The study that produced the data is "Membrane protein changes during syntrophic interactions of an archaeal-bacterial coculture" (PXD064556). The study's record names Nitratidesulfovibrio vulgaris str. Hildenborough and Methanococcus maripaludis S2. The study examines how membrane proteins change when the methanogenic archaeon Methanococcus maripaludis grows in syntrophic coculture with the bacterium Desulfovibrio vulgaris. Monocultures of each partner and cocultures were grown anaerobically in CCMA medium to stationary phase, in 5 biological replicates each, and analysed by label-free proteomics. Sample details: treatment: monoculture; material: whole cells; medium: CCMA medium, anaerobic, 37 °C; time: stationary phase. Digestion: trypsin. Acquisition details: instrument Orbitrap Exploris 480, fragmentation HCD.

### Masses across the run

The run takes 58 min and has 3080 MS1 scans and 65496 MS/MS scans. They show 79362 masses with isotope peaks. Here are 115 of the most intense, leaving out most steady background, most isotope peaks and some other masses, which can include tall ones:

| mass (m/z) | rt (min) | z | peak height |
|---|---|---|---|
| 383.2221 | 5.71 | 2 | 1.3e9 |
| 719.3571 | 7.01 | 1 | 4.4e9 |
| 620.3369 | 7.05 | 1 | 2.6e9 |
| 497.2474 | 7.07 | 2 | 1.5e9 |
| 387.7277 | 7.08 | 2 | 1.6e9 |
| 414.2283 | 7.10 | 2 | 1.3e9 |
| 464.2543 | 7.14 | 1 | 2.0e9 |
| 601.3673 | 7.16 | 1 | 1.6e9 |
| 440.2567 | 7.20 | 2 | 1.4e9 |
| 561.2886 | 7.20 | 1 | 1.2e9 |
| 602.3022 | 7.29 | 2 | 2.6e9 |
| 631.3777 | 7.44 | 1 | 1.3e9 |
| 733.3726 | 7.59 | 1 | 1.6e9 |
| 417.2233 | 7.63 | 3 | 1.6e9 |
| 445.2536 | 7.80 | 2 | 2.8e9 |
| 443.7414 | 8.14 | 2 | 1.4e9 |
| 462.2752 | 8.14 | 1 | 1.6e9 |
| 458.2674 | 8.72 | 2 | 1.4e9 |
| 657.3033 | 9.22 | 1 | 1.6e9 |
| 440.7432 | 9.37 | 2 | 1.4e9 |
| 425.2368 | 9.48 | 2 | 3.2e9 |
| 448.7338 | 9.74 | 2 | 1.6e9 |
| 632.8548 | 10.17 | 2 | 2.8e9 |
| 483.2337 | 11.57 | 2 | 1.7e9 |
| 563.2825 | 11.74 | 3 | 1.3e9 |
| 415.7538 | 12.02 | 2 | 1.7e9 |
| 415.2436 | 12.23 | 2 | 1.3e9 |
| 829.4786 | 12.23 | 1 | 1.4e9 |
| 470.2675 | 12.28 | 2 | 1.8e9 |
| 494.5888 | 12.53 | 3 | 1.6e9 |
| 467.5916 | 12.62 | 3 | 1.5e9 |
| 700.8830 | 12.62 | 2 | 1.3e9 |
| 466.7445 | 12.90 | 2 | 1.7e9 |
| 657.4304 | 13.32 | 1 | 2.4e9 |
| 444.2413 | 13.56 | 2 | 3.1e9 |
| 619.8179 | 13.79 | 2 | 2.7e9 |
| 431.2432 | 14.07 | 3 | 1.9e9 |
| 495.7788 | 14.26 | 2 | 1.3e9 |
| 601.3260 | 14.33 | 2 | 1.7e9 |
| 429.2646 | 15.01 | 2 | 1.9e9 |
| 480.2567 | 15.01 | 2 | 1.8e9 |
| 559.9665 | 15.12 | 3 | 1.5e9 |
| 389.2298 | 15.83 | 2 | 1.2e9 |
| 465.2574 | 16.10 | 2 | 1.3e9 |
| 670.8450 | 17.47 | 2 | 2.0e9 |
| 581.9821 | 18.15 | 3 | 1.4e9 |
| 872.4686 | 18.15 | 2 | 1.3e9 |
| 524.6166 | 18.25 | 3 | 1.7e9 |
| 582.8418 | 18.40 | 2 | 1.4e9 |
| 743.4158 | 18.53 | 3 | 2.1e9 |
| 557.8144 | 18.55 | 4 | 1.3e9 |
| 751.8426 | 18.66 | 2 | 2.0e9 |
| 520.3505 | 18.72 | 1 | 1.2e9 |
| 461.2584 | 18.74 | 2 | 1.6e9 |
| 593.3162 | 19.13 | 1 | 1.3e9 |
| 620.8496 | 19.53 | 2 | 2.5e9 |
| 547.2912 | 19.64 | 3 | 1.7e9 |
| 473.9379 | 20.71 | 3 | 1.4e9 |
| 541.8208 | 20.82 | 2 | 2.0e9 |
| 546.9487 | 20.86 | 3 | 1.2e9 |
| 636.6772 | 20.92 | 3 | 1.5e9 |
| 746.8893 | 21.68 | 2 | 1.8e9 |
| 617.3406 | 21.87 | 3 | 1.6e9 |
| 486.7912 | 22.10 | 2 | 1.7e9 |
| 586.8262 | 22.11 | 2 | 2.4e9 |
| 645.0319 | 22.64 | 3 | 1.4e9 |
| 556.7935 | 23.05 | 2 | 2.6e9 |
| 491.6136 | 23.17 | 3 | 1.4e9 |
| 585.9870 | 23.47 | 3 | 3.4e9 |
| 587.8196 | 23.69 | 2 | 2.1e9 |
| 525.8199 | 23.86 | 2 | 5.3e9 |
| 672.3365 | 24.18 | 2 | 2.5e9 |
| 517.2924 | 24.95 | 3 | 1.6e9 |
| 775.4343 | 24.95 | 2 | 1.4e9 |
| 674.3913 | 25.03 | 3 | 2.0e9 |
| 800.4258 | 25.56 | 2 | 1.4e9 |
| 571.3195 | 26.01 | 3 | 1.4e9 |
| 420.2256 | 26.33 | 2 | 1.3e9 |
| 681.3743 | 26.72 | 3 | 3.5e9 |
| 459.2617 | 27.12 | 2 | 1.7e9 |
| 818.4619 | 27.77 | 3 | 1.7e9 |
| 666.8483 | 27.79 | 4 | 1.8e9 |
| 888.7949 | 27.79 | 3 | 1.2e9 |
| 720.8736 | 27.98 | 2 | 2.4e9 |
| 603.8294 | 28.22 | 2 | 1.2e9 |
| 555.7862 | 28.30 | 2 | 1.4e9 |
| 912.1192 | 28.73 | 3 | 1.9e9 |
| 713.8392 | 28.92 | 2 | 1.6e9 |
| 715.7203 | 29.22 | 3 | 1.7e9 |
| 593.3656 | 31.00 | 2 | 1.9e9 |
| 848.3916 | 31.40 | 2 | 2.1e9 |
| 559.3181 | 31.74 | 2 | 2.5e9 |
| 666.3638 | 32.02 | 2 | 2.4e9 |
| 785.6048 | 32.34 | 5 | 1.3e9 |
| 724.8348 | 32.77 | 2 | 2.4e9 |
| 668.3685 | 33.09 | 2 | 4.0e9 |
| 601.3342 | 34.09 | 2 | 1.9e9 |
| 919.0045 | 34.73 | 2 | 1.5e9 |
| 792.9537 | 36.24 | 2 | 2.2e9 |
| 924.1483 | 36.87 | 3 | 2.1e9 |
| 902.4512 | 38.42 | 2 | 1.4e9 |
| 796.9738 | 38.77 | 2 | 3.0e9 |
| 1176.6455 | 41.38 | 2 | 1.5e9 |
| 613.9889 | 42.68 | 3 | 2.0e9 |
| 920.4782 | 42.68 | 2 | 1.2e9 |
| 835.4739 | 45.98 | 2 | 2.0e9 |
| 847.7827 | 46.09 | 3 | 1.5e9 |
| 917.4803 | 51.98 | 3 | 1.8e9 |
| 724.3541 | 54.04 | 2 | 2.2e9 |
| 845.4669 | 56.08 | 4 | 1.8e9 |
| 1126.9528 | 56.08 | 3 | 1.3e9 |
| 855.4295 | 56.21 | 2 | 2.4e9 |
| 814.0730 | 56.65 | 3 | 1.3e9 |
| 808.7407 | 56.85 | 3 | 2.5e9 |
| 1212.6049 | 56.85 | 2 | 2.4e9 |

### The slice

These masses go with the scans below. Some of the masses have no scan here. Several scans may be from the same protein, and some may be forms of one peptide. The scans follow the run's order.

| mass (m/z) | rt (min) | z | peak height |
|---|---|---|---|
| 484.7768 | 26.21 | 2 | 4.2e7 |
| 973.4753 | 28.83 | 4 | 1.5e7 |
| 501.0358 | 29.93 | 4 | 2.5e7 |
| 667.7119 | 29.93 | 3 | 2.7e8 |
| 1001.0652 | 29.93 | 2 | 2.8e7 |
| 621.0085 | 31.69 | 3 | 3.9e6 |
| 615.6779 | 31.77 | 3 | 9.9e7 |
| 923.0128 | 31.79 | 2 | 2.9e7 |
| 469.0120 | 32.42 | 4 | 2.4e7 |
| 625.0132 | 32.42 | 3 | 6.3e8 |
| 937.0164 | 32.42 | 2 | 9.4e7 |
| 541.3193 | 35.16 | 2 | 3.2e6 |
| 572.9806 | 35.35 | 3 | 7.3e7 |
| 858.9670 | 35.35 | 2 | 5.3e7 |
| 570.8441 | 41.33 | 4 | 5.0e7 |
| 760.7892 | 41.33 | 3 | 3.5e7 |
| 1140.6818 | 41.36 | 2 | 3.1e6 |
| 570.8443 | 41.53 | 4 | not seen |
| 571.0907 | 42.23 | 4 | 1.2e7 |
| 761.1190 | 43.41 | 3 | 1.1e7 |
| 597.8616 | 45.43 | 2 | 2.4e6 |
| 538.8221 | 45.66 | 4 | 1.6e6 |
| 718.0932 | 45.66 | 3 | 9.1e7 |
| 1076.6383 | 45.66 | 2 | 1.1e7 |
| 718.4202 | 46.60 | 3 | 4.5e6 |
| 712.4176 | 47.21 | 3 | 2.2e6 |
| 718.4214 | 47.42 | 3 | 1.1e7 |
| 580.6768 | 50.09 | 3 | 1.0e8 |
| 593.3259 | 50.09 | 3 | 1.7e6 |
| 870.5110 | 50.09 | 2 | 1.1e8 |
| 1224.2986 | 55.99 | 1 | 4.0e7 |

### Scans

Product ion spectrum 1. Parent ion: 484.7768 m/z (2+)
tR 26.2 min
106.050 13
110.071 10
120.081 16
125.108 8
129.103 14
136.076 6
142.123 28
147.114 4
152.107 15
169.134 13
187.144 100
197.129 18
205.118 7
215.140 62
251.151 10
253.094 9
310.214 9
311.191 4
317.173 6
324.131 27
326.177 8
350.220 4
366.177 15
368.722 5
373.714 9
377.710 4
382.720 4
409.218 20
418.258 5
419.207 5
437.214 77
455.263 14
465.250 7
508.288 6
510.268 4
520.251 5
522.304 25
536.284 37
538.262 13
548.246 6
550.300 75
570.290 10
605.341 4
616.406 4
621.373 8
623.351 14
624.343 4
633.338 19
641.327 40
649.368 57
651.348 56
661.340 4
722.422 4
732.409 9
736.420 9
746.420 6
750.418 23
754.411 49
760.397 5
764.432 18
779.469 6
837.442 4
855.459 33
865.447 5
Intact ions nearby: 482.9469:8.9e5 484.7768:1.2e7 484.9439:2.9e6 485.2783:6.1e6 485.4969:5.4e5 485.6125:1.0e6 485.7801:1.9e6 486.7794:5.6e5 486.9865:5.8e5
Proposed peptide: LTIADHLVS
Match confidence: very high, 99%
Peak identities: 106.050: y1, 205.118: y2, 455.263: y4, 570.290: y5, 641.327: y6, 754.411: y7, 377.710: y7++, 855.459: y8, 215.140: b2, 651.348: b6, 326.177: b6++, 764.432: b7, 382.720: b7++, 837.442: y8-H2O, 197.129: b2-H2O, 310.214: b3-H2O, 633.338: b6-H2O, 317.173: b6-H2O++, 746.420: b7-H2O, 373.714: b7-H2O++, 187.144: a2, 623.351: a6, 251.151: int(HL), 253.094: int(DH), 324.131: int(ADH), 350.220: int(HLV), 366.177: int(DHL), 437.214: int(IADH), 465.250: int(DHLV), 110.071: H immonium

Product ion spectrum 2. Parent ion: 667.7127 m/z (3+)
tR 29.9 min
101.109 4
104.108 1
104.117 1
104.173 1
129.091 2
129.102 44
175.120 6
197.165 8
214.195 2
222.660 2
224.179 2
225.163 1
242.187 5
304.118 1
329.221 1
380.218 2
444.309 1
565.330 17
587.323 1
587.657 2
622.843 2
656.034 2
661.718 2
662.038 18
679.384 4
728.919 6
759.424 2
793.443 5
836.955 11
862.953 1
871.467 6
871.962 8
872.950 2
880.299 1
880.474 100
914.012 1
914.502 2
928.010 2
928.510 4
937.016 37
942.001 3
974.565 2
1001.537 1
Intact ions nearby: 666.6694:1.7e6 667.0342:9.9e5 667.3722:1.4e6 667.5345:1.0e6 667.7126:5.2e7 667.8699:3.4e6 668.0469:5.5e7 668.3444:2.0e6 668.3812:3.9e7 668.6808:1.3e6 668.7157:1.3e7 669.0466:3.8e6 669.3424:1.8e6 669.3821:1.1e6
Proposed peptide: KISSEVLDKLEWEIRR
Match confidence: very high, 99%
Peak identities: 175.120: y1, 444.309: y3, 222.660: y3++, 759.424: y5, 380.218: y5++, 565.330: y8++, 622.843: y9++, 679.384: y10++, 728.919: y11++, 793.443: y12++, 836.955: y13++, 880.474: y14++, 937.016: y15++, 242.187: b2, 329.221: b3, 914.012: b15++, 871.467: y14-H2O++, 871.962: y14-NH3++, 928.010: y15-H2O++, 928.510: y15-NH3++, 224.179: b2-H2O, 225.163: b2-NH3, 101.109: a1, 214.195: a2, 662.038: precursor-NH3+++, 304.118: int(SSE)

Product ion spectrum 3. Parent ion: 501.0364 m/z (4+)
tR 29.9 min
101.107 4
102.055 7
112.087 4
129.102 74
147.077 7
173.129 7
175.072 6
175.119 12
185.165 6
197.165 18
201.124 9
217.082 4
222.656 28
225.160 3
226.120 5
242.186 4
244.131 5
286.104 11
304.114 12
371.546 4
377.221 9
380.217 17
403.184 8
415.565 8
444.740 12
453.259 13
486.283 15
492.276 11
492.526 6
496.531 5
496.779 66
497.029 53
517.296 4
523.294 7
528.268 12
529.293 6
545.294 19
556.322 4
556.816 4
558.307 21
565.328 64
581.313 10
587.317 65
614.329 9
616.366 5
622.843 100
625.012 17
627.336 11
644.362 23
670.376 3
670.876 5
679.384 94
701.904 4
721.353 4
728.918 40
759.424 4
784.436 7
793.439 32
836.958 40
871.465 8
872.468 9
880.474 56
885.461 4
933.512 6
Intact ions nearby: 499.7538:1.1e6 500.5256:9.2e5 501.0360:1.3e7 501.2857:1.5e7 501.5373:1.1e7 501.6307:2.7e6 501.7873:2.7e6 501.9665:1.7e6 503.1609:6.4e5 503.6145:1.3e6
The same neutral mass as scan 2, at another charge and at about the same time. Recurring here: that scan's y5++, y8++, y9++, y10++, y11++, y12++, y13++ and y14++.
Proposed peptide: KISSEVLDKLEWEIRR
Match confidence: very high, 99%
Peak identities: 175.119: y1, 222.656: y3++, 759.424: y5, 380.217: y5++, 444.740: y6++, 565.328: y8++, 377.221: y8+++, 622.843: y9++, 415.565: y9+++, 679.384: y10++, 453.259: y10+++, 728.918: y11++, 486.283: y11+++, 793.439: y12++, 529.293: y12+++, 836.958: y13++, 558.307: y13+++, 880.474: y14++, 587.317: y14+++, 625.012: y15+++, 242.186: b2, 545.294: b5, 644.362: b6, 872.468: b8, 556.322: y4-NH3, 556.816: y8-NH3++, 614.329: y9-NH3++, 670.376: y10-H2O++, 670.876: y10-NH3++, 784.436: y12-H2O++, 871.465: y14-H2O++, 225.160: b2-NH3, 528.268: b5-NH3, 627.336: b6-NH3, 492.276: b9-NH3++, 101.107: a1, 517.296: a5, 616.366: a6, 496.531: precursor-H2O++++, 496.779: precursor-NH3++++, 147.077: int(SS-CO), 173.129: int(IS-CO), 175.072: int(SS), 201.124: int(IS), 217.082: int(SE), 244.131: int(DK), 286.104: int(SSE-H2O), 304.114: int(SSE), 403.184: int(SSEV), 102.055: E immonium, 112.087: R-NH3 immonium, 497.029: precursor-NH3++++ 13C

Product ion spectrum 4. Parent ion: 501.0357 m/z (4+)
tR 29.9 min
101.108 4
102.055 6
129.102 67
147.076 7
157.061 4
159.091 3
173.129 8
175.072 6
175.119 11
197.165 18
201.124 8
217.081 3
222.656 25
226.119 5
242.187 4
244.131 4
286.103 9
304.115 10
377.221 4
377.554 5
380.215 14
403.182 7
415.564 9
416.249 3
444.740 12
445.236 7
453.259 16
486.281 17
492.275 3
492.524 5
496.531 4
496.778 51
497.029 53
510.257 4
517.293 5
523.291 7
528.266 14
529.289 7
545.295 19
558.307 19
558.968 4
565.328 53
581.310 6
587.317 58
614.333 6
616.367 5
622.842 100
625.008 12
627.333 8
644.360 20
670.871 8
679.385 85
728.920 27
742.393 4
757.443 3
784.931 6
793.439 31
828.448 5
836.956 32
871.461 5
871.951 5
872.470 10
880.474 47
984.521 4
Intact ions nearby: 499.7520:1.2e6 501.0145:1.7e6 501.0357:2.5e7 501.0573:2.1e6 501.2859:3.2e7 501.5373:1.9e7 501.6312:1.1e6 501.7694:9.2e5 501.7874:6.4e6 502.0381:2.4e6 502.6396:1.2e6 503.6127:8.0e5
The same neutral mass as scan 2, in a different charge state and at about the same time. Shared peaks include that scan's y5++, y8++, y9++, y10++, y11++, y12++, y13++ and y14++.
Proposed peptide: KISSEVLDKLEWEIRR
Match confidence: very high, 99%
Peak identities: 175.119: y1, 222.656: y3++, 380.215: y5++, 444.740: y6++, 565.328: y8++, 377.221: y8+++, 622.842: y9++, 415.564: y9+++, 679.385: y10++, 453.259: y10+++, 728.920: y11++, 486.281: y11+++, 793.439: y12++, 529.289: y12+++, 836.956: y13++, 558.307: y13+++, 880.474: y14++, 587.317: y14+++, 625.008: y15+++, 242.187: b2, 416.249: b4, 545.295: b5, 644.360: b6, 757.443: b7, 872.470: b8, 742.393: y5-NH3, 984.521: y7-NH3, 614.333: y9-NH3++, 670.871: y10-NH3++, 784.931: y12-NH3++, 828.448: y13-NH3++, 871.461: y14-H2O++, 871.951: y14-NH3++, 528.266: b5-NH3, 627.333: b6-NH3, 492.275: b9-NH3++, 101.108: a1, 616.367: a6, 496.531: precursor-H2O++++, 496.778: precursor-NH3++++, 147.076: int(SS-CO), 157.061: int(SS-H2O), 173.129: int(IS-CO), 175.072: int(SS), 201.124: int(IS), 217.081: int(SE), 244.131: int(DK), 286.103: int(SSE-H2O), 304.115: int(SSE), 403.182: int(SSEV), 102.055: E immonium, 159.091: W immonium, 497.029: precursor-NH3++++ 13C

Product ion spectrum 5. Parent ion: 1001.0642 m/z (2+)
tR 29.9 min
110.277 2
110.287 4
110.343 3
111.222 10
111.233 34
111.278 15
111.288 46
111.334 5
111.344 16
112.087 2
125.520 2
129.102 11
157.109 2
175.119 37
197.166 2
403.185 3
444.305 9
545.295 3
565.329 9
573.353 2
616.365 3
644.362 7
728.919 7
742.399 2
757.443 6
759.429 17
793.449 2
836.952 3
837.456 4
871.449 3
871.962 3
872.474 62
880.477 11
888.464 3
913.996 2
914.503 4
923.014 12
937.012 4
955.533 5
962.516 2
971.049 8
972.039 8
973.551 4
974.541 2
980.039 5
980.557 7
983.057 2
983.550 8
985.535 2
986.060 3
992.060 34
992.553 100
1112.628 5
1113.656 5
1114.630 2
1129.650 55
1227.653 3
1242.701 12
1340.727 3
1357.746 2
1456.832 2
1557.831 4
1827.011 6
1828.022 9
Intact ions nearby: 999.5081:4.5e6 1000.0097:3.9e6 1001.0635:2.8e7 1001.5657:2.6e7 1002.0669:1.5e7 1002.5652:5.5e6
Same neutral mass as scan 4, in a different charge state and at about the same time. The peaks in common include that scan's b7, b8, y1, y8++, y11++, y12++, y13++ and y14++.
Proposed peptide: KISSEVLDKLEWEIRR
Match confidence: very high, 99%
Peak identities: 175.119: y1, 444.305: y3, 573.353: y4, 759.429: y5, 888.464: y6, 1129.650: y8, 565.329: y8++, 1357.746: y10, 1456.832: y11, 728.919: y11++, 793.449: y12++, 836.952: y13++, 880.477: y14++, 937.012: y15++, 545.295: b5, 644.362: b6, 757.443: b7, 872.474: b8, 1113.656: b10, 1242.701: b11, 1557.831: b13, 1827.011: b15, 913.996: b15++, 157.109: y1-H2O, 742.399: y5-NH3, 871.449: y6-NH3, 1112.628: y8-NH3, 1227.653: y9-NH3, 1340.727: y10-NH3, 871.962: y14-NH3++, 983.550: b9-NH3, 616.365: a6, 992.060: precursor-H2O++, 992.553: precursor-NH3++, 403.185: int(SSEV), 112.087: R-NH3 immonium, 837.456: y13++ 13C, 914.503: b15++ 13C, 1828.022: b15 13C

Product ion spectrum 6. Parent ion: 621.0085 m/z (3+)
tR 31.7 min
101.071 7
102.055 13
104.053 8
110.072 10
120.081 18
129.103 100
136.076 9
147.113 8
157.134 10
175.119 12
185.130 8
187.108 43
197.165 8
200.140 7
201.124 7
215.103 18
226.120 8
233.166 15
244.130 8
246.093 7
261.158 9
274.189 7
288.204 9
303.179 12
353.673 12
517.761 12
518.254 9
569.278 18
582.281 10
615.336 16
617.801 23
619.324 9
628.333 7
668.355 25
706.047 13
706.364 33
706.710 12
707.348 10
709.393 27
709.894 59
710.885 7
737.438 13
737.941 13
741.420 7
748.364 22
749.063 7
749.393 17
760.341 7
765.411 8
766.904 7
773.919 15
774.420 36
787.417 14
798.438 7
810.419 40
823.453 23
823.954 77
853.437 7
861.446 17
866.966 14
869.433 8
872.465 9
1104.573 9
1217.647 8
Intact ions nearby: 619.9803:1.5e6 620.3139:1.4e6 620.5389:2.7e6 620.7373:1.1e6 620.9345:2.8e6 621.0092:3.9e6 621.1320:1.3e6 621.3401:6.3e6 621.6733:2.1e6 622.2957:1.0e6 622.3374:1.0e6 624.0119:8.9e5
Against scan 4, this peptide measures about 140.11 Da lighter. Shared peaks include that scan's b8 and y1. Moved by the same mass, divided by the ion's charge: that scan's y13++ to 766.904 (y12++ here), y14++ to 810.419 (y13++ here).
Proposed peptide: KISSEVLDKLEW(+15.99)EIR
Match confidence: moderate, 75%
Other candidates: other - very low, 25%
Peak identities: 175.119: y1, 288.204: y2, 619.324: y4, 748.364: y5, 861.446: y6, 1104.573: y8, 1217.647: y9, 766.904: y12++, 810.419: y13++, 866.966: y14++, 872.465: b8, 787.417: b13++, 615.336: precursor-NH3+++, 102.055: E immonium

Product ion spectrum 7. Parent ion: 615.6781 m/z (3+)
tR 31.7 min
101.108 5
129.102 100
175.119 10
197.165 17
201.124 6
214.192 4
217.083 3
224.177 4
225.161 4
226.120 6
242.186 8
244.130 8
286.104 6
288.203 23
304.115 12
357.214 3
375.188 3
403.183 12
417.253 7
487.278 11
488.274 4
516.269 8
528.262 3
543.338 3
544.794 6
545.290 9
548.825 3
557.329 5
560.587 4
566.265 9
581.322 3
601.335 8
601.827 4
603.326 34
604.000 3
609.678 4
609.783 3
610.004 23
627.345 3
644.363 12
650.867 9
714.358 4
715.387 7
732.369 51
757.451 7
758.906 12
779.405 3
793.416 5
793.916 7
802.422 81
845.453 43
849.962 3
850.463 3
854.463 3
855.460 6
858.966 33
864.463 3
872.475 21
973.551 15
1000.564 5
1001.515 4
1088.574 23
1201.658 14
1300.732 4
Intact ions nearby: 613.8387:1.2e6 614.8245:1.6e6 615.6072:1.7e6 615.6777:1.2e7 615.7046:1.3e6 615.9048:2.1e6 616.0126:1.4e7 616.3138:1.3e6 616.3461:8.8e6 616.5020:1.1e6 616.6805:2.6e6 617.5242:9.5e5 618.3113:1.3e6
Relative to scan 4, the neutral mass is about 156.10 Da lighter. The peaks in common include that scan's b2, b5, b6, b7, b8 and y1. Shifted by that mass, divided by the ion's charge: that scan's y8++ to 487.278 (y7++ here), y9++ to 544.794 (y8++ here), y10++ to 601.335 (y9++ here), y11++ to 650.867 (y10++ here), y12++ to 715.387 (y11++ here).
Proposed peptide: KISSEVLDKLEWEIR
Match confidence: very high, 99%
Peak identities: 175.119: y1, 288.203: y2, 603.326: y4, 732.369: y5, 845.453: y6, 973.551: y7, 487.278: y7++, 1088.574: y8, 544.794: y8++, 1201.658: y9, 601.335: y9++, 1300.732: y10, 650.867: y10++, 715.387: y11++, 758.906: y12++, 802.422: y13++, 858.966: y14++, 242.186: b2, 545.290: b5, 644.363: b6, 757.451: b7, 872.475: b8, 1000.564: b9, 557.329: b10++, 714.358: y5-H2O, 793.416: y13-H2O++, 849.962: y14-H2O++, 224.177: b2-H2O, 225.161: b2-NH3, 528.262: b5-NH3, 854.463: b8-H2O, 101.108: a1, 214.192: a2, 609.678: precursor-H2O+++, 610.004: precursor-NH3+++, 201.124: int(IS), 217.083: int(SE), 244.130: int(DK), 286.104: int(SSE-H2O), 304.115: int(SSE), 357.214: int(LDK), 403.183: int(SSEV), 793.916: y13-H2O++ 13C, 850.463: y14-H2O++ 13C

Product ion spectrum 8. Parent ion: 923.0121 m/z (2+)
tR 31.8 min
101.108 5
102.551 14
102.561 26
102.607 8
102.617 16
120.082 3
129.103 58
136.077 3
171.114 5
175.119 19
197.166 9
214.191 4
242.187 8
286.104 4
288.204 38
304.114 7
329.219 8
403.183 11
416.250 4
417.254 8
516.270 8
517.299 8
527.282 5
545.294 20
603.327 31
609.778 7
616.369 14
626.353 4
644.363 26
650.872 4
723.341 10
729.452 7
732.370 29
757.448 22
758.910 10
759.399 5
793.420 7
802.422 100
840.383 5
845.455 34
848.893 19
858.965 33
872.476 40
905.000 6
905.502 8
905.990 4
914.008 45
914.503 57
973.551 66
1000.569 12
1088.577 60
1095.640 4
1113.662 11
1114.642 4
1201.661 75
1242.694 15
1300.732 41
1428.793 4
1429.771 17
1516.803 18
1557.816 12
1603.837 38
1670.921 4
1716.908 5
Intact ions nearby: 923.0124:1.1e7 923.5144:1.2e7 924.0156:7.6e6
Same neutral mass as scan 7, at another charge and at about the same time. Shared peaks include that scan's y7, y8, y9, y10, y10++, y12++, y13++ and y14++.
Proposed peptide: KISSEVLDKLEWEIR
Match confidence: very high, 99%
Peak identities: 175.119: y1, 288.204: y2, 603.327: y4, 732.370: y5, 845.455: y6, 973.551: y7, 1088.577: y8, 1201.661: y9, 1300.732: y10, 650.872: y10++, 1429.771: y11, 1516.803: y12, 758.910: y12++, 1603.837: y13, 802.422: y13++, 1716.908: y14, 858.965: y14++, 242.187: b2, 329.219: b3, 416.250: b4, 545.294: b5, 644.363: b6, 757.448: b7, 872.476: b8, 1000.569: b9, 1113.662: b10, 1242.694: b11, 1557.816: b13, 793.420: y13-H2O++, 527.282: b5-H2O, 626.353: b6-H2O, 1095.640: b10-H2O, 101.108: a1, 214.191: a2, 517.299: a5, 616.369: a6, 729.452: a7, 914.008: precursor-H2O++, 914.503: precursor-NH3++, 286.104: int(SSE-H2O), 304.114: int(SSE), 403.183: int(SSEV)

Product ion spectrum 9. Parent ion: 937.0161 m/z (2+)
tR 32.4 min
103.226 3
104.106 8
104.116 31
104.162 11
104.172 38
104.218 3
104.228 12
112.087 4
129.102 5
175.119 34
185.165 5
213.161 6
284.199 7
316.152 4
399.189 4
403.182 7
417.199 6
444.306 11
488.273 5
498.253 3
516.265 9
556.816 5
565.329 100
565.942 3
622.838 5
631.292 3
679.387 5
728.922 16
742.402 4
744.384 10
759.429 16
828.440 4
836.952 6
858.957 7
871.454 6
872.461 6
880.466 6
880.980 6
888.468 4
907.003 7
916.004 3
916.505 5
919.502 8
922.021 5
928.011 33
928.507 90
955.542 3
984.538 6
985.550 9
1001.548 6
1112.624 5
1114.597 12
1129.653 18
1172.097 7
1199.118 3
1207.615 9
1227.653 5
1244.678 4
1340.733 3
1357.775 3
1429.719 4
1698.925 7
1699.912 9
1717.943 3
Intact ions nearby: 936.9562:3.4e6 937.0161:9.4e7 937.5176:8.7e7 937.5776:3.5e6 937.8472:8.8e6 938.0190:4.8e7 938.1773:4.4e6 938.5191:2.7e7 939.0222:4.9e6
Compared with scan 4, this peptide measures about 128.10 Da lighter. Recurring here: that scan's y1, y8++, y9++, y10++, y11++, y13++ and y14++. Shifted by that mass: scan 4's b5 to 417.199 (b4 here), b6 to 516.265 (b5 here), b8 to 744.384 (b7 here).
Proposed peptide: ISSEVLDKLEWEIRR
Match confidence: very high, 99%
Peak identities: 175.119: y1, 444.306: y3, 759.429: y5, 888.468: y6, 1001.548: y7, 1129.653: y8, 565.329: y8++, 1244.678: y9, 622.838: y9++, 1357.775: y10, 679.387: y10++, 728.922: y11++, 836.952: y13++, 880.466: y14++, 417.199: b4, 516.265: b5, 744.384: b7, 872.461: b8, 985.550: b9, 1114.597: b10, 1429.719: b12, 1698.925: b14, 742.402: y5-NH3, 871.454: y6-NH3, 984.538: y7-NH3, 1112.624: y8-NH3, 556.816: y8-NH3++, 1227.653: y9-NH3, 1340.733: y10-NH3, 828.440: y13-NH3++, 399.189: b4-H2O, 498.253: b5-H2O, 488.273: a5, 928.011: precursor-H2O++, 928.507: precursor-NH3++, 185.165: int(VL-CO), 213.161: int(VL), 316.152: int(SEV), 403.182: int(SSEV), 112.087: R-NH3 immonium

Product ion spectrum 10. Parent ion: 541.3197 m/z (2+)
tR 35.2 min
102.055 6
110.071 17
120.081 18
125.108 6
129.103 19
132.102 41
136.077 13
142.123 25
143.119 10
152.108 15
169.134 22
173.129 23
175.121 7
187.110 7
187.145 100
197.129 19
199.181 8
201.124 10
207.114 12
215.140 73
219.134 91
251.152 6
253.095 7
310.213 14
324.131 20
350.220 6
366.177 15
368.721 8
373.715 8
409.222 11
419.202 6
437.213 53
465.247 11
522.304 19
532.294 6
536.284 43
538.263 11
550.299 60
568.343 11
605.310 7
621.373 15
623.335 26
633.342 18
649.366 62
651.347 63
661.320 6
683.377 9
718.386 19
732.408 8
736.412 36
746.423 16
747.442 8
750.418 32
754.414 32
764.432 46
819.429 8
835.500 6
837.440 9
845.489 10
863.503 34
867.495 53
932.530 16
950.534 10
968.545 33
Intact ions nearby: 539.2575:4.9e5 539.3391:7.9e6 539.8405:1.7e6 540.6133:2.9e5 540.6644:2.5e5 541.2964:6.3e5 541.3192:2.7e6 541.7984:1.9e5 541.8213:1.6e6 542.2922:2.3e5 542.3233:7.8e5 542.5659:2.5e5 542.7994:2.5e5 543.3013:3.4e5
Compared with scan 1, this peptide measures about 113.09 Da heavier. The peaks in common include that scan's b2, b6 and b7. Moved by the same mass: that scan's y1 to 219.134 (y2 here), y4 to 568.343 (y5 here), y5 to 683.377 (y6 here), y6 to 754.414 (y7 here), y7 to 867.495 (y8 here).
Proposed peptide: LTIADHLVSL
Match confidence: very high, 99%
Peak identities: 132.102: y1, 219.134: y2, 568.343: y5, 683.377: y6, 754.414: y7, 867.495: y8, 968.545: y9, 215.140: b2, 651.347: b6, 764.432: b7, 863.503: b8, 950.534: b9, 201.124: y2-H2O, 197.129: b2-H2O, 310.213: b3-H2O, 633.342: b6-H2O, 746.423: b7-H2O, 373.715: b7-H2O++, 845.489: b8-H2O, 932.530: b9-H2O, 187.145: a2, 835.500: a8, 187.110: int(VS), 251.152: int(HL), 253.095: int(DH), 324.131: int(ADH), 350.220: int(HLV), 366.177: int(DHL), 437.213: int(IADH), 465.247: int(DHLV), 110.071: H immonium

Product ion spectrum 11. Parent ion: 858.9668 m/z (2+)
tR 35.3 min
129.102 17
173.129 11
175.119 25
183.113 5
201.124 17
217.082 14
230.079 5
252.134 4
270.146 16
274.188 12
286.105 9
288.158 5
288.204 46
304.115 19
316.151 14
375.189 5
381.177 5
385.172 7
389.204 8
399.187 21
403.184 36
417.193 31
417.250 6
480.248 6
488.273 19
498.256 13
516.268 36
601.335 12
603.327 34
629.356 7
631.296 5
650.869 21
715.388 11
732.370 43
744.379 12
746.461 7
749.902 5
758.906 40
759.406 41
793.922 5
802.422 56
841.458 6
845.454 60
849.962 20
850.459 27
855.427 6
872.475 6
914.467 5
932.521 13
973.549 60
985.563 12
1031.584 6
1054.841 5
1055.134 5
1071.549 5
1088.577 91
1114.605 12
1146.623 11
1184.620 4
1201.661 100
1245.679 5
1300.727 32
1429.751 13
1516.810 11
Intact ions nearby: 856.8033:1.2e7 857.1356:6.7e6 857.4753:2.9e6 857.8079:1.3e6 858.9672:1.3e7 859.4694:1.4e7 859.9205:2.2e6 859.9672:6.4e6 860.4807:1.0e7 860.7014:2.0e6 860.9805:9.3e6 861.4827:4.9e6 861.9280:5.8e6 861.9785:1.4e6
Compared with scan 8, this peptide measures about 128.09 Da lighter. Recurring here: scan 8's y7, y8, y9, y10, y10++, y12, y12++ and y13++. Shifted by that mass: that scan's b3 to 201.124 (b2 here), b4 to 288.158 (b3 here), b6 to 516.268 (b5 here), b7 to 629.356 (b6 here), b8 to 744.379 (b7 here).
Proposed peptide: ISSEVLDKLEWEIR
Match confidence: very high, 99%
Peak identities: 175.119: y1, 288.204: y2, 417.250: y3, 603.327: y4, 732.370: y5, 845.454: y6, 973.549: y7, 1088.577: y8, 1201.661: y9, 601.335: y9++, 1300.727: y10, 650.869: y10++, 715.388: y11++, 1516.810: y12, 758.906: y12++, 802.422: y13++, 201.124: b2, 288.158: b3, 516.268: b5, 629.356: b6, 744.379: b7, 872.475: b8, 985.563: b9, 1114.605: b10, 1071.549: y8-NH3, 749.902: y12-H2O++, 183.113: b2-H2O, 270.146: b3-H2O, 399.187: b4-H2O, 498.256: b5-H2O, 173.129: a2, 488.273: a5, 849.962: precursor-H2O++, 850.459: precursor-NH3++, 217.082: int(SE), 286.105: int(SSE-H2O), 304.115: int(SSE), 316.151: int(SEV), 403.184: int(SSEV), 759.406: y12++ 13C

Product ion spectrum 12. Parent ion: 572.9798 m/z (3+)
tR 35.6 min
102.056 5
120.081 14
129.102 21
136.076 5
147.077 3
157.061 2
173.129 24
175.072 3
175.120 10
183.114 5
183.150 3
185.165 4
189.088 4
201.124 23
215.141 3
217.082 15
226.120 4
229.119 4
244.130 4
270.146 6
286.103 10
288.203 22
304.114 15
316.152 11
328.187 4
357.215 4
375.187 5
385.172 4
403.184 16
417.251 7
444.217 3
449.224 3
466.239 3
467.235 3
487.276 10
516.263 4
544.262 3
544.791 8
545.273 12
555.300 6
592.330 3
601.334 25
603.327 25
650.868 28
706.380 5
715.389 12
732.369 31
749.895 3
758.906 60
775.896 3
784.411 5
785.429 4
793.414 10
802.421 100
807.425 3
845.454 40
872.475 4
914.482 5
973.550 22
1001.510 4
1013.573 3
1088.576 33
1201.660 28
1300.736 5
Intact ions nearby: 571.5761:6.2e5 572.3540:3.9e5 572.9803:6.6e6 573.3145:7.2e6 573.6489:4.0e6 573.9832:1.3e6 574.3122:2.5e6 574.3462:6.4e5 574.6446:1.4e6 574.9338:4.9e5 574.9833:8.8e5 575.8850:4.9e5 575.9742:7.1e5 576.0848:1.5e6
The same neutral mass as scan 11, at another charge and at about the same time. Shared peaks include scan 11's y8, y9, y9++, y10, y10++, y11++, y12++ and y13++.
Proposed peptide: ISSEVLDKLEWEIR
Match confidence: very high, 99%
Peak identities: 175.120: y1, 288.203: y2, 417.251: y3, 603.327: y4, 732.369: y5, 845.454: y6, 973.550: y7, 487.276: y7++, 1088.576: y8, 544.791: y8++, 1201.660: y9, 601.334: y9++, 1300.736: y10, 650.868: y10++, 715.389: y11++, 758.906: y12++, 802.421: y13++, 201.124: b2, 516.263: b5, 872.475: b8, 592.330: y9-H2O++, 706.380: y11-H2O++, 749.895: y12-H2O++, 793.414: y13-H2O++, 183.114: b2-H2O, 270.146: b3-H2O, 173.129: a2, 147.077: int(SS-CO), 157.061: int(SS-H2O), 175.072: int(SS), 189.088: int(SE-CO), 217.082: int(SE), 229.119: int(EV), 244.130: int(DK), 286.103: int(SSE-H2O), 304.114: int(SSE), 316.152: int(SEV), 328.187: int(VLD), 357.215: int(LDK), 403.184: int(SSEV), 102.056: E immonium

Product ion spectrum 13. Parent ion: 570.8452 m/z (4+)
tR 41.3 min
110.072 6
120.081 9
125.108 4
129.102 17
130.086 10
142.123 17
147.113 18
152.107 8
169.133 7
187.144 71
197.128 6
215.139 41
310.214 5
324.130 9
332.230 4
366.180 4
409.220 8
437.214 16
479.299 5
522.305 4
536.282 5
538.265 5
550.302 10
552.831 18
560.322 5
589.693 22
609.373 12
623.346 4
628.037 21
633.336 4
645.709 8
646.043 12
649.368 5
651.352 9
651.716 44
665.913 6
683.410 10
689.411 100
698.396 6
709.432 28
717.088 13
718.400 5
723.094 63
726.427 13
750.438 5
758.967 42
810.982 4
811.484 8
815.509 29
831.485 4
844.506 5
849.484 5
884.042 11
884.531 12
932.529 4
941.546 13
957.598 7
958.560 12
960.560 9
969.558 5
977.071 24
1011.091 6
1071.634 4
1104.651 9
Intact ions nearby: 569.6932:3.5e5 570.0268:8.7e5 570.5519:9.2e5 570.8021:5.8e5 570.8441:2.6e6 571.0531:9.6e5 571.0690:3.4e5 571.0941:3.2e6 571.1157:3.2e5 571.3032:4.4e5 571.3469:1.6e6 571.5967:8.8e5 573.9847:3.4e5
Proposed peptide: LTIADHLVSLLFIERLNGKK
Match confidence: very high, 99%
Peak identities: 147.113: y1, 332.230: y3, 844.506: y7, 957.598: y8, 479.299: y8++, 1104.651: y9, 552.831: y9++, 609.373: y10++, 665.913: y11++, 709.432: y12++, 758.967: y13++, 815.509: y14++, 884.042: y15++, 589.693: y15+++, 941.546: y16++, 628.037: y16+++, 977.071: y17++, 651.716: y17+++, 689.411: y18+++, 723.094: y19+++, 215.139: b2, 651.352: b6, 129.102: y1-H2O, 130.086: y1-NH3, 197.128: b2-H2O, 310.214: b3-H2O, 633.336: b6-H2O, 932.529: b9-H2O, 187.144: a2, 324.130: int(ADH), 366.180: int(DHL), 437.214: int(IADH), 110.072: H immonium, 120.081: F immonium

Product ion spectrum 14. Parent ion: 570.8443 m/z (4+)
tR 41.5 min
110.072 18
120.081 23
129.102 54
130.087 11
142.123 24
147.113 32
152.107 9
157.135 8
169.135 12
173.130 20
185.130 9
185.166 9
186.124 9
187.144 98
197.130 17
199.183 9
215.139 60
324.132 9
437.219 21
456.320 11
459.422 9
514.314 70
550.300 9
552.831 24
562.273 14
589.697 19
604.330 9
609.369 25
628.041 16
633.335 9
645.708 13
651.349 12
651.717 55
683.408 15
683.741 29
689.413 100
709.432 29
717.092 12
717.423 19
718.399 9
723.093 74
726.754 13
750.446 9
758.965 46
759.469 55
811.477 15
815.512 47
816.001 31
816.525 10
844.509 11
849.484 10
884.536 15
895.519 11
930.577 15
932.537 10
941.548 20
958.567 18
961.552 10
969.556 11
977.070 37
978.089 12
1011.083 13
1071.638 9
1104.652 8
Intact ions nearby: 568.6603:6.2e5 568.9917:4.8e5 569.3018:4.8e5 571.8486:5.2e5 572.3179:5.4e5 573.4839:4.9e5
The same precursor as scan 13 and at about the same time. Recurring here: that scan's y14++, y15+++, y16++, y16+++, y17++, y17+++, y18+++ and y19+++.
Proposed peptide: LTIADHLVSLLFIERLNGKK
Match confidence: very high, 99%
Peak identities: 147.113: y1, 844.509: y7, 1104.652: y9, 552.831: y9++, 609.369: y10++, 709.432: y12++, 758.965: y13++, 815.512: y14++, 589.697: y15+++, 941.548: y16++, 628.041: y16+++, 977.070: y17++, 651.717: y17+++, 689.413: y18+++, 723.093: y19+++, 215.139: b2, 651.349: b6, 129.102: y1-H2O, 130.087: y1-NH3, 750.446: y13-NH3++, 197.130: b2-H2O, 633.335: b6-H2O, 187.144: a2, 157.135: int(IA-CO), 185.130: int(IA), 186.124: int(GK), 324.132: int(ADH), 437.219: int(IADH), 110.072: H immonium, 120.081: F immonium, 759.469: y13++ 13C

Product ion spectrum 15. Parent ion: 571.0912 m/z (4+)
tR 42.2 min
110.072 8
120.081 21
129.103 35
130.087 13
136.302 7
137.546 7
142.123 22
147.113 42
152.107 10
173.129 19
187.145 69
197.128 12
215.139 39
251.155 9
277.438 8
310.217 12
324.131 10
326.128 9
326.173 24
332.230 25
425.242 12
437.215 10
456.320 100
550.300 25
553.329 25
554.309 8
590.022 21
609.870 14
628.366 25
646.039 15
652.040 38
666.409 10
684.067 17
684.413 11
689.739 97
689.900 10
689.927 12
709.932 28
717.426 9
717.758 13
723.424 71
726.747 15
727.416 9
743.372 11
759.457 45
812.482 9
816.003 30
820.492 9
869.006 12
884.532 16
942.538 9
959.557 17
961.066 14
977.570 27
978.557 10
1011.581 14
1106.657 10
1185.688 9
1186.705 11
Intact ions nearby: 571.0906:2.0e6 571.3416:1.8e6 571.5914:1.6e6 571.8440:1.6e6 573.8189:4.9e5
Compared with scan 13, the neutral mass is about 0.98 Da heavier. The peaks in common include that scan's b2, y1 and y3. Shifted by that mass, divided by the ion's charge: scan 13's y9++ to 553.329, y10++ to 609.870, y11++ to 666.409, y12++ to 709.932, y13++ to 759.457.
Proposed peptide: LTIADHLVSLLFIERLN(+0.98)GKK
Match confidence: high, 95%
Peak identities: 147.113: y1, 332.230: y3, 553.329: y9++, 609.870: y10++, 666.409: y11++, 709.932: y12++, 759.457: y13++, 816.003: y14++, 884.532: y15++, 590.022: y15+++, 628.366: y16+++, 977.570: y17++, 652.040: y17+++, 689.739: y18+++, 723.424: y19+++, 215.139: b2, 326.173: b6++, 129.103: y1-H2O, 130.087: y1-NH3, 197.128: b2-H2O, 310.217: b3-H2O, 187.145: a2, 324.131: int(ADH), 437.215: int(IADH), 110.072: H immonium, 120.081: F immonium

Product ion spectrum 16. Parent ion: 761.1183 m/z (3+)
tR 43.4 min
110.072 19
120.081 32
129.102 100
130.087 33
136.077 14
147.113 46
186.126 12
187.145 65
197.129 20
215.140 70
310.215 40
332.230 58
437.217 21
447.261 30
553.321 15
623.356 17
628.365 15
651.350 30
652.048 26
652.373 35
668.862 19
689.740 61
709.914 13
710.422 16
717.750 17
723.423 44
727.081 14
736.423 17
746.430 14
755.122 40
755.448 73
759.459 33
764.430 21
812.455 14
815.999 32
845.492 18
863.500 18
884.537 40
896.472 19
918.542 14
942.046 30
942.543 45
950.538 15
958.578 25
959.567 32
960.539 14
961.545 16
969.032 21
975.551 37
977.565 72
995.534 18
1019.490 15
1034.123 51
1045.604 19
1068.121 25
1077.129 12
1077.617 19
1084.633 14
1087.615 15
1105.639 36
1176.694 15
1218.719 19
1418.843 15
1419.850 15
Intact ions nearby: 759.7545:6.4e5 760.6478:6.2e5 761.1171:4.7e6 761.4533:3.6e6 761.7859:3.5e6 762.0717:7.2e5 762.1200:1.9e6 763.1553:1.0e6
The same neutral mass as scan 15, in a different charge state. Shared peaks include that scan's y9++, y13++, y14++, y15++, y17++, y17+++, y18+++ and y19+++.
Proposed peptide: LTIADHLVSLLFIERLN(+0.98)GKK
Match confidence: very high, 98%
Peak identities: 147.113: y1, 332.230: y3, 447.261: y4, 845.492: y7, 958.578: y8, 1105.639: y9, 553.321: y9++, 1218.719: y10, 1418.843: y12, 709.914: y12++, 759.459: y13++, 815.999: y14++, 884.537: y15++, 942.046: y16++, 977.565: y17++, 652.048: y17+++, 689.740: y18+++, 1084.633: y19++, 723.423: y19+++, 215.140: b2, 651.350: b6, 764.430: b7, 863.500: b8, 950.538: b9, 1176.694: b11, 975.551: b17++, 1068.121: b19++, 129.102: y1-H2O, 130.087: y1-NH3, 1087.615: y9-H2O, 969.032: y17-NH3++, 197.129: b2-H2O, 310.215: b3-H2O, 746.430: b7-H2O, 1045.604: b10-H2O, 187.145: a2, 623.356: a6, 755.122: precursor-H2O+++, 755.448: precursor-NH3+++, 186.126: int(GK), 437.217: int(IADH), 110.072: H immonium, 120.081: F immonium, 710.422: y12++ 13C, 942.543: y16++ 13C, 1419.850: y12 13C

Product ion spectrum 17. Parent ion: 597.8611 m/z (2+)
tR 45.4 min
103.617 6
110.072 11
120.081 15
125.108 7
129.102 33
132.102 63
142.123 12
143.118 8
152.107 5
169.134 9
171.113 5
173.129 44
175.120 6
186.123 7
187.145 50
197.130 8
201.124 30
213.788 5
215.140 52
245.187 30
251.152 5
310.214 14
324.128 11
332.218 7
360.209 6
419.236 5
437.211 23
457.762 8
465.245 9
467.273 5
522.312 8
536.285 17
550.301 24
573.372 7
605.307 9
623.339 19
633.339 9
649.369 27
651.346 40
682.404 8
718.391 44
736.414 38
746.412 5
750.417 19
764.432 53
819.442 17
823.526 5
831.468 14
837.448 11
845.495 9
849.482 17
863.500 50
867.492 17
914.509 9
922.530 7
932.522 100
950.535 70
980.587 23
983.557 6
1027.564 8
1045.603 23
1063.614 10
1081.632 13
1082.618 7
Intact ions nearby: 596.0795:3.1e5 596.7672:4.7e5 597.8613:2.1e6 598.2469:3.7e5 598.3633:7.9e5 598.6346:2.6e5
Relative to scan 10, this peptide measures about 113.08 Da heavier. The peaks in common include that scan's b2, b6, b7, b8, b9 and y1. Moved by the same mass: that scan's y2 to 332.218 (y3 here), y7 to 867.492 (y8 here), y8 to 980.587 (y9 here), y9 to 1081.632 (y10 here).
Proposed peptide: LTIADHLVSLL
Match confidence: very high, 99%
Peak identities: 132.102: y1, 245.187: y2, 332.218: y3, 867.492: y8, 980.587: y9, 1081.632: y10, 215.140: b2, 651.346: b6, 764.432: b7, 863.500: b8, 950.535: b9, 1063.614: b10, 849.482: y8-H2O, 197.130: b2-H2O, 310.214: b3-H2O, 633.339: b6-H2O, 746.412: b7-H2O, 845.495: b8-H2O, 932.522: b9-H2O, 1045.603: b10-H2O, 187.145: a2, 173.129: int(SL-CO), 201.124: int(SL), 251.152: int(HL), 324.128: int(ADH), 465.245: int(DHLV), 110.072: H immonium

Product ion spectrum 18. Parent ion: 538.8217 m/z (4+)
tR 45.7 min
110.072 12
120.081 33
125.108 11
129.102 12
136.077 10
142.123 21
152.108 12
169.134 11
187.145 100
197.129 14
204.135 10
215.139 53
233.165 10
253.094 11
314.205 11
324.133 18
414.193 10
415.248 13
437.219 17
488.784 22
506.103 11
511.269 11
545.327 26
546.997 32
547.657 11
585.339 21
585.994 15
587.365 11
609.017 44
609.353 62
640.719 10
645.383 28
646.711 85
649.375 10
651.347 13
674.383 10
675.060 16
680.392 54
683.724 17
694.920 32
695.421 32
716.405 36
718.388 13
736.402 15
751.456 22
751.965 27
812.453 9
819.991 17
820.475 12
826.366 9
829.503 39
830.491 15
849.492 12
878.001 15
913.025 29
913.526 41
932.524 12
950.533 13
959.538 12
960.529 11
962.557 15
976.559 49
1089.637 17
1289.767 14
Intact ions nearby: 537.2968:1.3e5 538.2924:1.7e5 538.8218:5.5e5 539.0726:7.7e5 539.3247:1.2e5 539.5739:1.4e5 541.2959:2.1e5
Relative to scan 14, the neutral mass is about 128.09 Da lighter. The peaks in common include that scan's b2 and b6. Moved by the same mass, divided by the ion's charge: that scan's y7 to 716.405 (y6 here), y9 to 976.559 (y8 here), y9++ to 488.784 (y8++ here), y10++ to 545.327 (y9++ here), y12++ to 645.383 (y11++ here).
Proposed peptide: LTIADHLVSLLFIERLNGK
Match confidence: very high, 99%
Peak identities: 204.135: y2, 587.365: y5, 716.405: y6, 415.248: y7++, 976.559: y8, 488.784: y8++, 1089.637: y9, 545.327: y9++, 1289.767: y11, 645.383: y11++, 694.920: y12++, 751.456: y13++, 819.991: y14++, 546.997: y14+++, 585.339: y15+++, 913.025: y16++, 609.017: y16+++, 646.711: y17+++, 680.392: y18+++, 215.139: b2, 651.347: b6, 950.533: b9, 129.102: y1-H2O, 959.538: y8-NH3, 197.129: b2-H2O, 932.524: b9-H2O, 187.145: a2, 253.094: int(DH), 314.205: int(SLL), 324.133: int(ADH), 437.219: int(IADH), 110.072: H immonium, 120.081: F immonium, 609.353: y16+++ 13C, 695.421: y12++ 13C, 913.526: y16++ 13C

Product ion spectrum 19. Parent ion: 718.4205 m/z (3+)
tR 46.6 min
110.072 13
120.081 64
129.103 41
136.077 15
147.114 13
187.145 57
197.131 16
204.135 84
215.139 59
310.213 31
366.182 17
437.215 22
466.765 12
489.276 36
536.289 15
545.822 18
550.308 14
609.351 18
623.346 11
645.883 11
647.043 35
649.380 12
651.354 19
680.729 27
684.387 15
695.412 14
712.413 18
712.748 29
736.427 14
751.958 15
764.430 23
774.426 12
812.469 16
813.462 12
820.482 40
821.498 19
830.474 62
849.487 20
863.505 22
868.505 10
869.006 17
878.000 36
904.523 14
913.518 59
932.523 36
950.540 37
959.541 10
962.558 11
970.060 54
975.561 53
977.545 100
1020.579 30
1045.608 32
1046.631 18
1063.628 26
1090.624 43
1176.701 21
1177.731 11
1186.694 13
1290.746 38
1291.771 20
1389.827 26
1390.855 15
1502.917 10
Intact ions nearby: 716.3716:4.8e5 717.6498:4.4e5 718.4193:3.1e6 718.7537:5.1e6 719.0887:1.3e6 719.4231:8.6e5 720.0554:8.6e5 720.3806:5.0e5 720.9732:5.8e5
Against scan 18, the neutral mass is about 0.98 Da heavier. Recurring here: that scan's b2, b6, b9 and y2. Moved by the same mass, divided by the ion's charge: that scan's y8 to 977.545, y8++ to 489.276, y9 to 1090.624, y9++ to 545.822, y11 to 1290.746.
Proposed peptide: LTIADHLVSLLFIERLN(+0.98)GK
Match confidence: very high, 98%
Peak identities: 147.114: y1, 204.135: y2, 830.474: y7, 977.545: y8, 489.276: y8++, 1090.624: y9, 545.822: y9++, 1290.746: y11, 645.883: y11++, 1389.827: y12, 695.412: y12++, 1502.917: y13, 751.958: y13++, 820.482: y14++, 878.000: y15++, 913.518: y16++, 609.351: y16+++, 970.060: y17++, 647.043: y17+++, 1020.579: y18++, 680.729: y18+++, 215.139: b2, 651.354: b6, 764.430: b7, 863.505: b8, 950.540: b9, 1063.628: b10, 1176.701: b11, 975.561: b17++, 129.103: y1-H2O, 812.469: y7-H2O, 813.462: y7-NH3, 959.541: y8-H2O, 1186.694: y10-NH3, 869.006: y15-H2O++, 904.523: y16-H2O++, 197.131: b2-H2O, 310.213: b3-H2O, 932.523: b9-H2O, 466.765: b9-H2O++, 1045.608: b10-H2O, 187.145: a2, 712.413: precursor-H2O+++, 712.748: precursor-NH3+++, 366.182: int(DHL), 437.215: int(IADH), 110.072: H immonium, 120.081: F immonium

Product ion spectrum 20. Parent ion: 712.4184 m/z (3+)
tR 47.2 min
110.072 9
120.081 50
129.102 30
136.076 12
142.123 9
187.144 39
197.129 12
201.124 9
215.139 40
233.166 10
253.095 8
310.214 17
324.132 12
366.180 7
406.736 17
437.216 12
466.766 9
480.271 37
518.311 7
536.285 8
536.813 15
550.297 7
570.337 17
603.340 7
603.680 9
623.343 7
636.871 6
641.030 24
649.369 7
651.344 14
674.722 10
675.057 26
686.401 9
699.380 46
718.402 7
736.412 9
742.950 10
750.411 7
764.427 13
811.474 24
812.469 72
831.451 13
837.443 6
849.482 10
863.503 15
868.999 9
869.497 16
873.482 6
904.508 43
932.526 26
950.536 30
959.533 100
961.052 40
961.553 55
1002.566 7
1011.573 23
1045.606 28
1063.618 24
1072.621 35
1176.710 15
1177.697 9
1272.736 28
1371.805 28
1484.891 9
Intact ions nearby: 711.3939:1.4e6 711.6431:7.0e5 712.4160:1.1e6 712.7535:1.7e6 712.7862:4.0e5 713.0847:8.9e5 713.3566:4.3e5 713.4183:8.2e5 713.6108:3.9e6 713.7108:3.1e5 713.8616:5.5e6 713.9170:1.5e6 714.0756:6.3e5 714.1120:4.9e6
Compared with scan 18, this peptide measures about 17.02 Da lighter. The peaks in common include that scan's b2, b6 and b9. Moved by the same mass, divided by the ion's charge: scan 18's y5 to 570.337, y6 to 699.380, y7++ to 406.736, y8 to 959.533, y8++ to 480.271.
Proposed peptide: LTIADHLVSLLFIERLN(-17.03)GK
Match confidence: moderate, 70%
Other candidates: other - very low, 30%
Peak identities: 570.337: y5, 699.380: y6, 812.469: y7, 406.736: y7++, 959.533: y8, 480.271: y8++, 1072.621: y9, 536.813: y9++, 1272.736: y11, 636.871: y11++, 1371.805: y12, 686.401: y12++, 1484.891: y13, 742.950: y13++, 811.474: y14++, 868.999: y15++, 904.508: y16++, 603.340: y16+++, 961.052: y17++, 1011.573: y18++, 674.722: y18+++, 215.139: b2, 651.344: b6, 764.427: b7, 863.503: b8, 950.536: b9, 1063.618: b10, 1176.710: b11, 129.102: y1-H2O, 1002.566: y18-H2O++, 197.129: b2-H2O, 310.214: b3-H2O, 932.526: b9-H2O, 466.766: b9-H2O++, 1045.606: b10-H2O, 187.144: a2, 201.124: int(SL), 253.095: int(DH), 324.132: int(ADH), 366.180: int(DHL), 437.216: int(IADH), 110.072: H immonium, 120.081: F immonium, 869.497: y15++ 13C, 961.553: y17++ 13C

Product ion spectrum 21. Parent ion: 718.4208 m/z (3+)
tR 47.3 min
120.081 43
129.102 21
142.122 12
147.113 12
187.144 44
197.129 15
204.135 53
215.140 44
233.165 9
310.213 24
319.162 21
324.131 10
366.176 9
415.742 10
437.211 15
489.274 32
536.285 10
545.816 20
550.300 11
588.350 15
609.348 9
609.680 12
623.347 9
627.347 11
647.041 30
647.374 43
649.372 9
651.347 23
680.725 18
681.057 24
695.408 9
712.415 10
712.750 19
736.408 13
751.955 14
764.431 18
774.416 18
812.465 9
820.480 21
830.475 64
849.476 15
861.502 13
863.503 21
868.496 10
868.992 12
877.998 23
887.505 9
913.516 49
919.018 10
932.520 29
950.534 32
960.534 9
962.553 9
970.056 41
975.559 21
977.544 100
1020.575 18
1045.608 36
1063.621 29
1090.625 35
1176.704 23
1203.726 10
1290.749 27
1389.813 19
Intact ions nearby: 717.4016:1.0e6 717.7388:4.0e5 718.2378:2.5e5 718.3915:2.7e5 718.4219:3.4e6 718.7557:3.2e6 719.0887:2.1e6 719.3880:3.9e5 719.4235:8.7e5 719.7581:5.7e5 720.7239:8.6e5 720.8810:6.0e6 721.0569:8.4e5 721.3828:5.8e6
The same precursor as scan 19. Recurring here: that scan's y14++, y15++, y16++, y16+++, y17++, y17+++, y18++ and y18+++.
Proposed peptide: LTIADHLVSLLFIERLN(+0.98)GK
Match confidence: very high, 99%
Peak identities: 147.113: y1, 204.135: y2, 319.162: y3, 588.350: y5, 830.475: y7, 415.742: y7++, 977.544: y8, 489.274: y8++, 1090.625: y9, 545.816: y9++, 1203.726: y10, 1290.749: y11, 1389.813: y12, 695.408: y12++, 751.955: y13++, 820.480: y14++, 877.998: y15++, 913.516: y16++, 609.348: y16+++, 970.056: y17++, 647.041: y17+++, 1020.575: y18++, 680.725: y18+++, 215.140: b2, 651.347: b6, 764.431: b7, 863.503: b8, 950.534: b9, 1063.621: b10, 1176.704: b11, 861.502: b15++, 975.559: b17++, 129.102: y1-H2O, 812.465: y7-H2O, 868.992: y15-H2O++, 197.129: b2-H2O, 310.213: b3-H2O, 932.520: b9-H2O, 1045.608: b10-H2O, 187.144: a2, 712.415: precursor-H2O+++, 712.750: precursor-NH3+++, 324.131: int(ADH), 366.176: int(DHL), 120.081: F immonium, 609.680: y16+++ 13C, 647.374: y17+++ 13C, 681.057: y18+++ 13C

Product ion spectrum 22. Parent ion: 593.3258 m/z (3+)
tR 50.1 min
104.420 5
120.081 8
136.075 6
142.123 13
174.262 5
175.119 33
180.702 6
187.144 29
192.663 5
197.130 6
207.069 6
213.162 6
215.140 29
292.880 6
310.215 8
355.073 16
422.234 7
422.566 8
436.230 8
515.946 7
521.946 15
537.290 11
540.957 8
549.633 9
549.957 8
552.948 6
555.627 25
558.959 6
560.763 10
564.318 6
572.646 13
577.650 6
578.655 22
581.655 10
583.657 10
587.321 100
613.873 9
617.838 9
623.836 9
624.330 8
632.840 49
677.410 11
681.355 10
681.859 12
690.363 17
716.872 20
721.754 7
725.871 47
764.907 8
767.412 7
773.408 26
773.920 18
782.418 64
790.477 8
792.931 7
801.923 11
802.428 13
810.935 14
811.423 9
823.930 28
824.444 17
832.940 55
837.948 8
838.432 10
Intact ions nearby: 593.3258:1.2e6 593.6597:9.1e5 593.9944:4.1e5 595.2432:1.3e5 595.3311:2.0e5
Relative to scan 18, the neutral mass is about 374.30 Da lighter. Recurring here: that scan's b2. Shifted by that mass, divided by the ion's charge: that scan's y16++ to 725.871 (y12++ here), y17+++ to 521.946 (y13+++ here), y18+++ to 555.627 (y14+++ here).
Proposed peptide: LTIADHLVSLLFIER with a calcium ion in place of two protons (+37.947 Da); the site is not settled
Match confidence: high, 90%
Peak identities: 175.119: y1, 564.318: y4, 677.410: y5, 790.477: y6, 613.873: y10++, 690.363: y11++, 725.871: y12++, 782.418: y13++, 521.946: y13+++, 832.940: y14++, 555.627: y14+++, 215.140: b2, 681.355: b12++, 802.428: b14++, 716.872: y12-H2O++, 773.408: y13-H2O++, 823.930: y14-H2O++, 197.130: b2-H2O, 310.215: b3-H2O, 187.144: a2, 587.321: precursor-H2O+++, 213.162: int(LV), 120.081: F immonium, 681.859: b12++ 13C

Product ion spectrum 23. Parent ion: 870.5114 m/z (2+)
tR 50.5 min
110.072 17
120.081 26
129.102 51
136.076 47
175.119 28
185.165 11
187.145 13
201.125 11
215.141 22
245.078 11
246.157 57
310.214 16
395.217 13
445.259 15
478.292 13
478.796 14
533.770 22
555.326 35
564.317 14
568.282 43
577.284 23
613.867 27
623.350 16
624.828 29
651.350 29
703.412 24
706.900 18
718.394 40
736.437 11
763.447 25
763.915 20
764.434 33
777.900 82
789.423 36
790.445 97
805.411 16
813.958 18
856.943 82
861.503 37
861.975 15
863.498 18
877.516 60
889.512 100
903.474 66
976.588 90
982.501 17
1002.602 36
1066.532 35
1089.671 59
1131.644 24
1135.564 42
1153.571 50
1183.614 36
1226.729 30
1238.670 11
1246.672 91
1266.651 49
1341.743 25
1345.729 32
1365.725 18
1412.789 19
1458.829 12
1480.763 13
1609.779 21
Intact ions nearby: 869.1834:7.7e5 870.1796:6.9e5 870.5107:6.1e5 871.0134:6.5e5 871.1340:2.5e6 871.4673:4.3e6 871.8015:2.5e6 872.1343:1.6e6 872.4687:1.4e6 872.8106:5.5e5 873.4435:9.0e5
Relative to scan 22, the neutral mass is about 37.95 Da lighter. Shared peaks include that scan's b2, y1, y4 and y10++. Moved by the same mass, divided by the ion's charge: that scan's y12++ to 706.900, y13++ to 763.447, y14++ to 813.958.
Proposed peptide: LTIADHLVSLLFIER
Match confidence: very high, 99%
Peak identities: 175.119: y1, 564.317: y4, 877.516: y7, 976.588: y8, 1089.671: y9, 1226.729: y10, 613.867: y10++, 1341.743: y11, 1412.789: y12, 706.900: y12++, 763.447: y13++, 813.958: y14++, 215.141: b2, 651.350: b6, 764.434: b7, 863.498: b8, 310.214: b3-H2O, 187.145: a2, 623.350: a6, 736.437: a7, 861.503: precursor-H2O++, 110.072: H immonium, 120.081: F immonium
Probable co-eluting peptide: RGDLIYANYSLVDEIVSTIKDAR/3 at m/z 871.13, with 246.157: y2, 555.326: b5, 703.412: y6, 718.394: b6, 789.423: b7, 790.445: y7, 889.512: y8, 903.474: b8, 1002.602: y9, 1066.532: b9, 1131.644: y10, 1153.571: b10, 1246.672: y11, 1266.651: b11, 1345.729: y12, 1365.725: b12, 1458.829: y13

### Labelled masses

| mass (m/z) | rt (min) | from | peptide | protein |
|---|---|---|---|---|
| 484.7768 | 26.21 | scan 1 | LTIADHLVS | flaE |
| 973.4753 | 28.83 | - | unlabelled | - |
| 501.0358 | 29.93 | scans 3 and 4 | KISSEVLDKLEWEIRR | flaE |
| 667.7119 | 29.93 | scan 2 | KISSEVLDKLEWEIRR | flaE |
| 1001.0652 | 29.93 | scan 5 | KISSEVLDKLEWEIRR | flaE |
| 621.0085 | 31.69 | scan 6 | KISSEVLDKLEW(+15.99)EIR (uncertain) | flaE, if the peptide is right |
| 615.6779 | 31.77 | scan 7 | KISSEVLDKLEWEIR | flaE |
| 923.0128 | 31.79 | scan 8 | KISSEVLDKLEWEIR | flaE |
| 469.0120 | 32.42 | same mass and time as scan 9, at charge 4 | ISSEVLDKLEWEIRR | flaE |
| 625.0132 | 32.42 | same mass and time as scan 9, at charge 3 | ISSEVLDKLEWEIRR | flaE |
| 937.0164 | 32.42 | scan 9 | ISSEVLDKLEWEIRR | flaE |
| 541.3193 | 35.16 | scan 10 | LTIADHLVSL | flaE |
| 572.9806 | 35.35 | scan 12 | ISSEVLDKLEWEIR | flaE |
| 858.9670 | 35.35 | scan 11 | ISSEVLDKLEWEIR | flaE |
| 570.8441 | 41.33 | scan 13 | LTIADHLVSLLFIERLNGKK | flaE |
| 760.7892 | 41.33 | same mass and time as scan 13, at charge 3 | LTIADHLVSLLFIERLNGKK | flaE |
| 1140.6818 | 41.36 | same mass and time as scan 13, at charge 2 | LTIADHLVSLLFIERLNGKK | flaE |
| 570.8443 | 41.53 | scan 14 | LTIADHLVSLLFIERLNGKK | flaE |
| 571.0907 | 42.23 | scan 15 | LTIADHLVSLLFIERLN(+0.98)GKK | flaE |
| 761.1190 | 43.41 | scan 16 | LTIADHLVSLLFIERLN(+0.98)GKK | flaE |
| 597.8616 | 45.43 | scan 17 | LTIADHLVSLL | flaE |
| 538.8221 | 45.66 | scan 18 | LTIADHLVSLLFIERLNGK | flaE |
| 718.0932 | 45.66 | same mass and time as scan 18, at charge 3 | LTIADHLVSLLFIERLNGK | flaE |
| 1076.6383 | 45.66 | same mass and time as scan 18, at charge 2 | LTIADHLVSLLFIERLNGK | flaE |
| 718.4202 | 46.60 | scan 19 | LTIADHLVSLLFIERLN(+0.98)GK | flaE |
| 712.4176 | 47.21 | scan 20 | LTIADHLVSLLFIERLN(-17.03)GK (uncertain) | flaE, if the peptide is right |
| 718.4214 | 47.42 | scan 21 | LTIADHLVSLLFIERLN(+0.98)GK | flaE |
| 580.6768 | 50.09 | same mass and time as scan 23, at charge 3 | LTIADHLVSLLFIER | flaE |
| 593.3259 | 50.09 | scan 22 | LTIADHLVSLLFIER + a calcium ion in place of two protons (+37.947 Da) (site open) | flaE |
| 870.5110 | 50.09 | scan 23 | LTIADHLVSLLFIER | flaE |
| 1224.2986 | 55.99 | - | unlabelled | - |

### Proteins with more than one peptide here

- Scans 1, 2, 3, 4, 5, 7, 8, 9, 10, 11, 12, 13, 14, 15, 16, 17, 18, 19, 21, 22 and 23: 10 peptides of Flagella accessory protein E (flaE, Q6LWN8). These scans cover residues 90-124 of its 135 residues. Scans 6 and 20 may belong here too.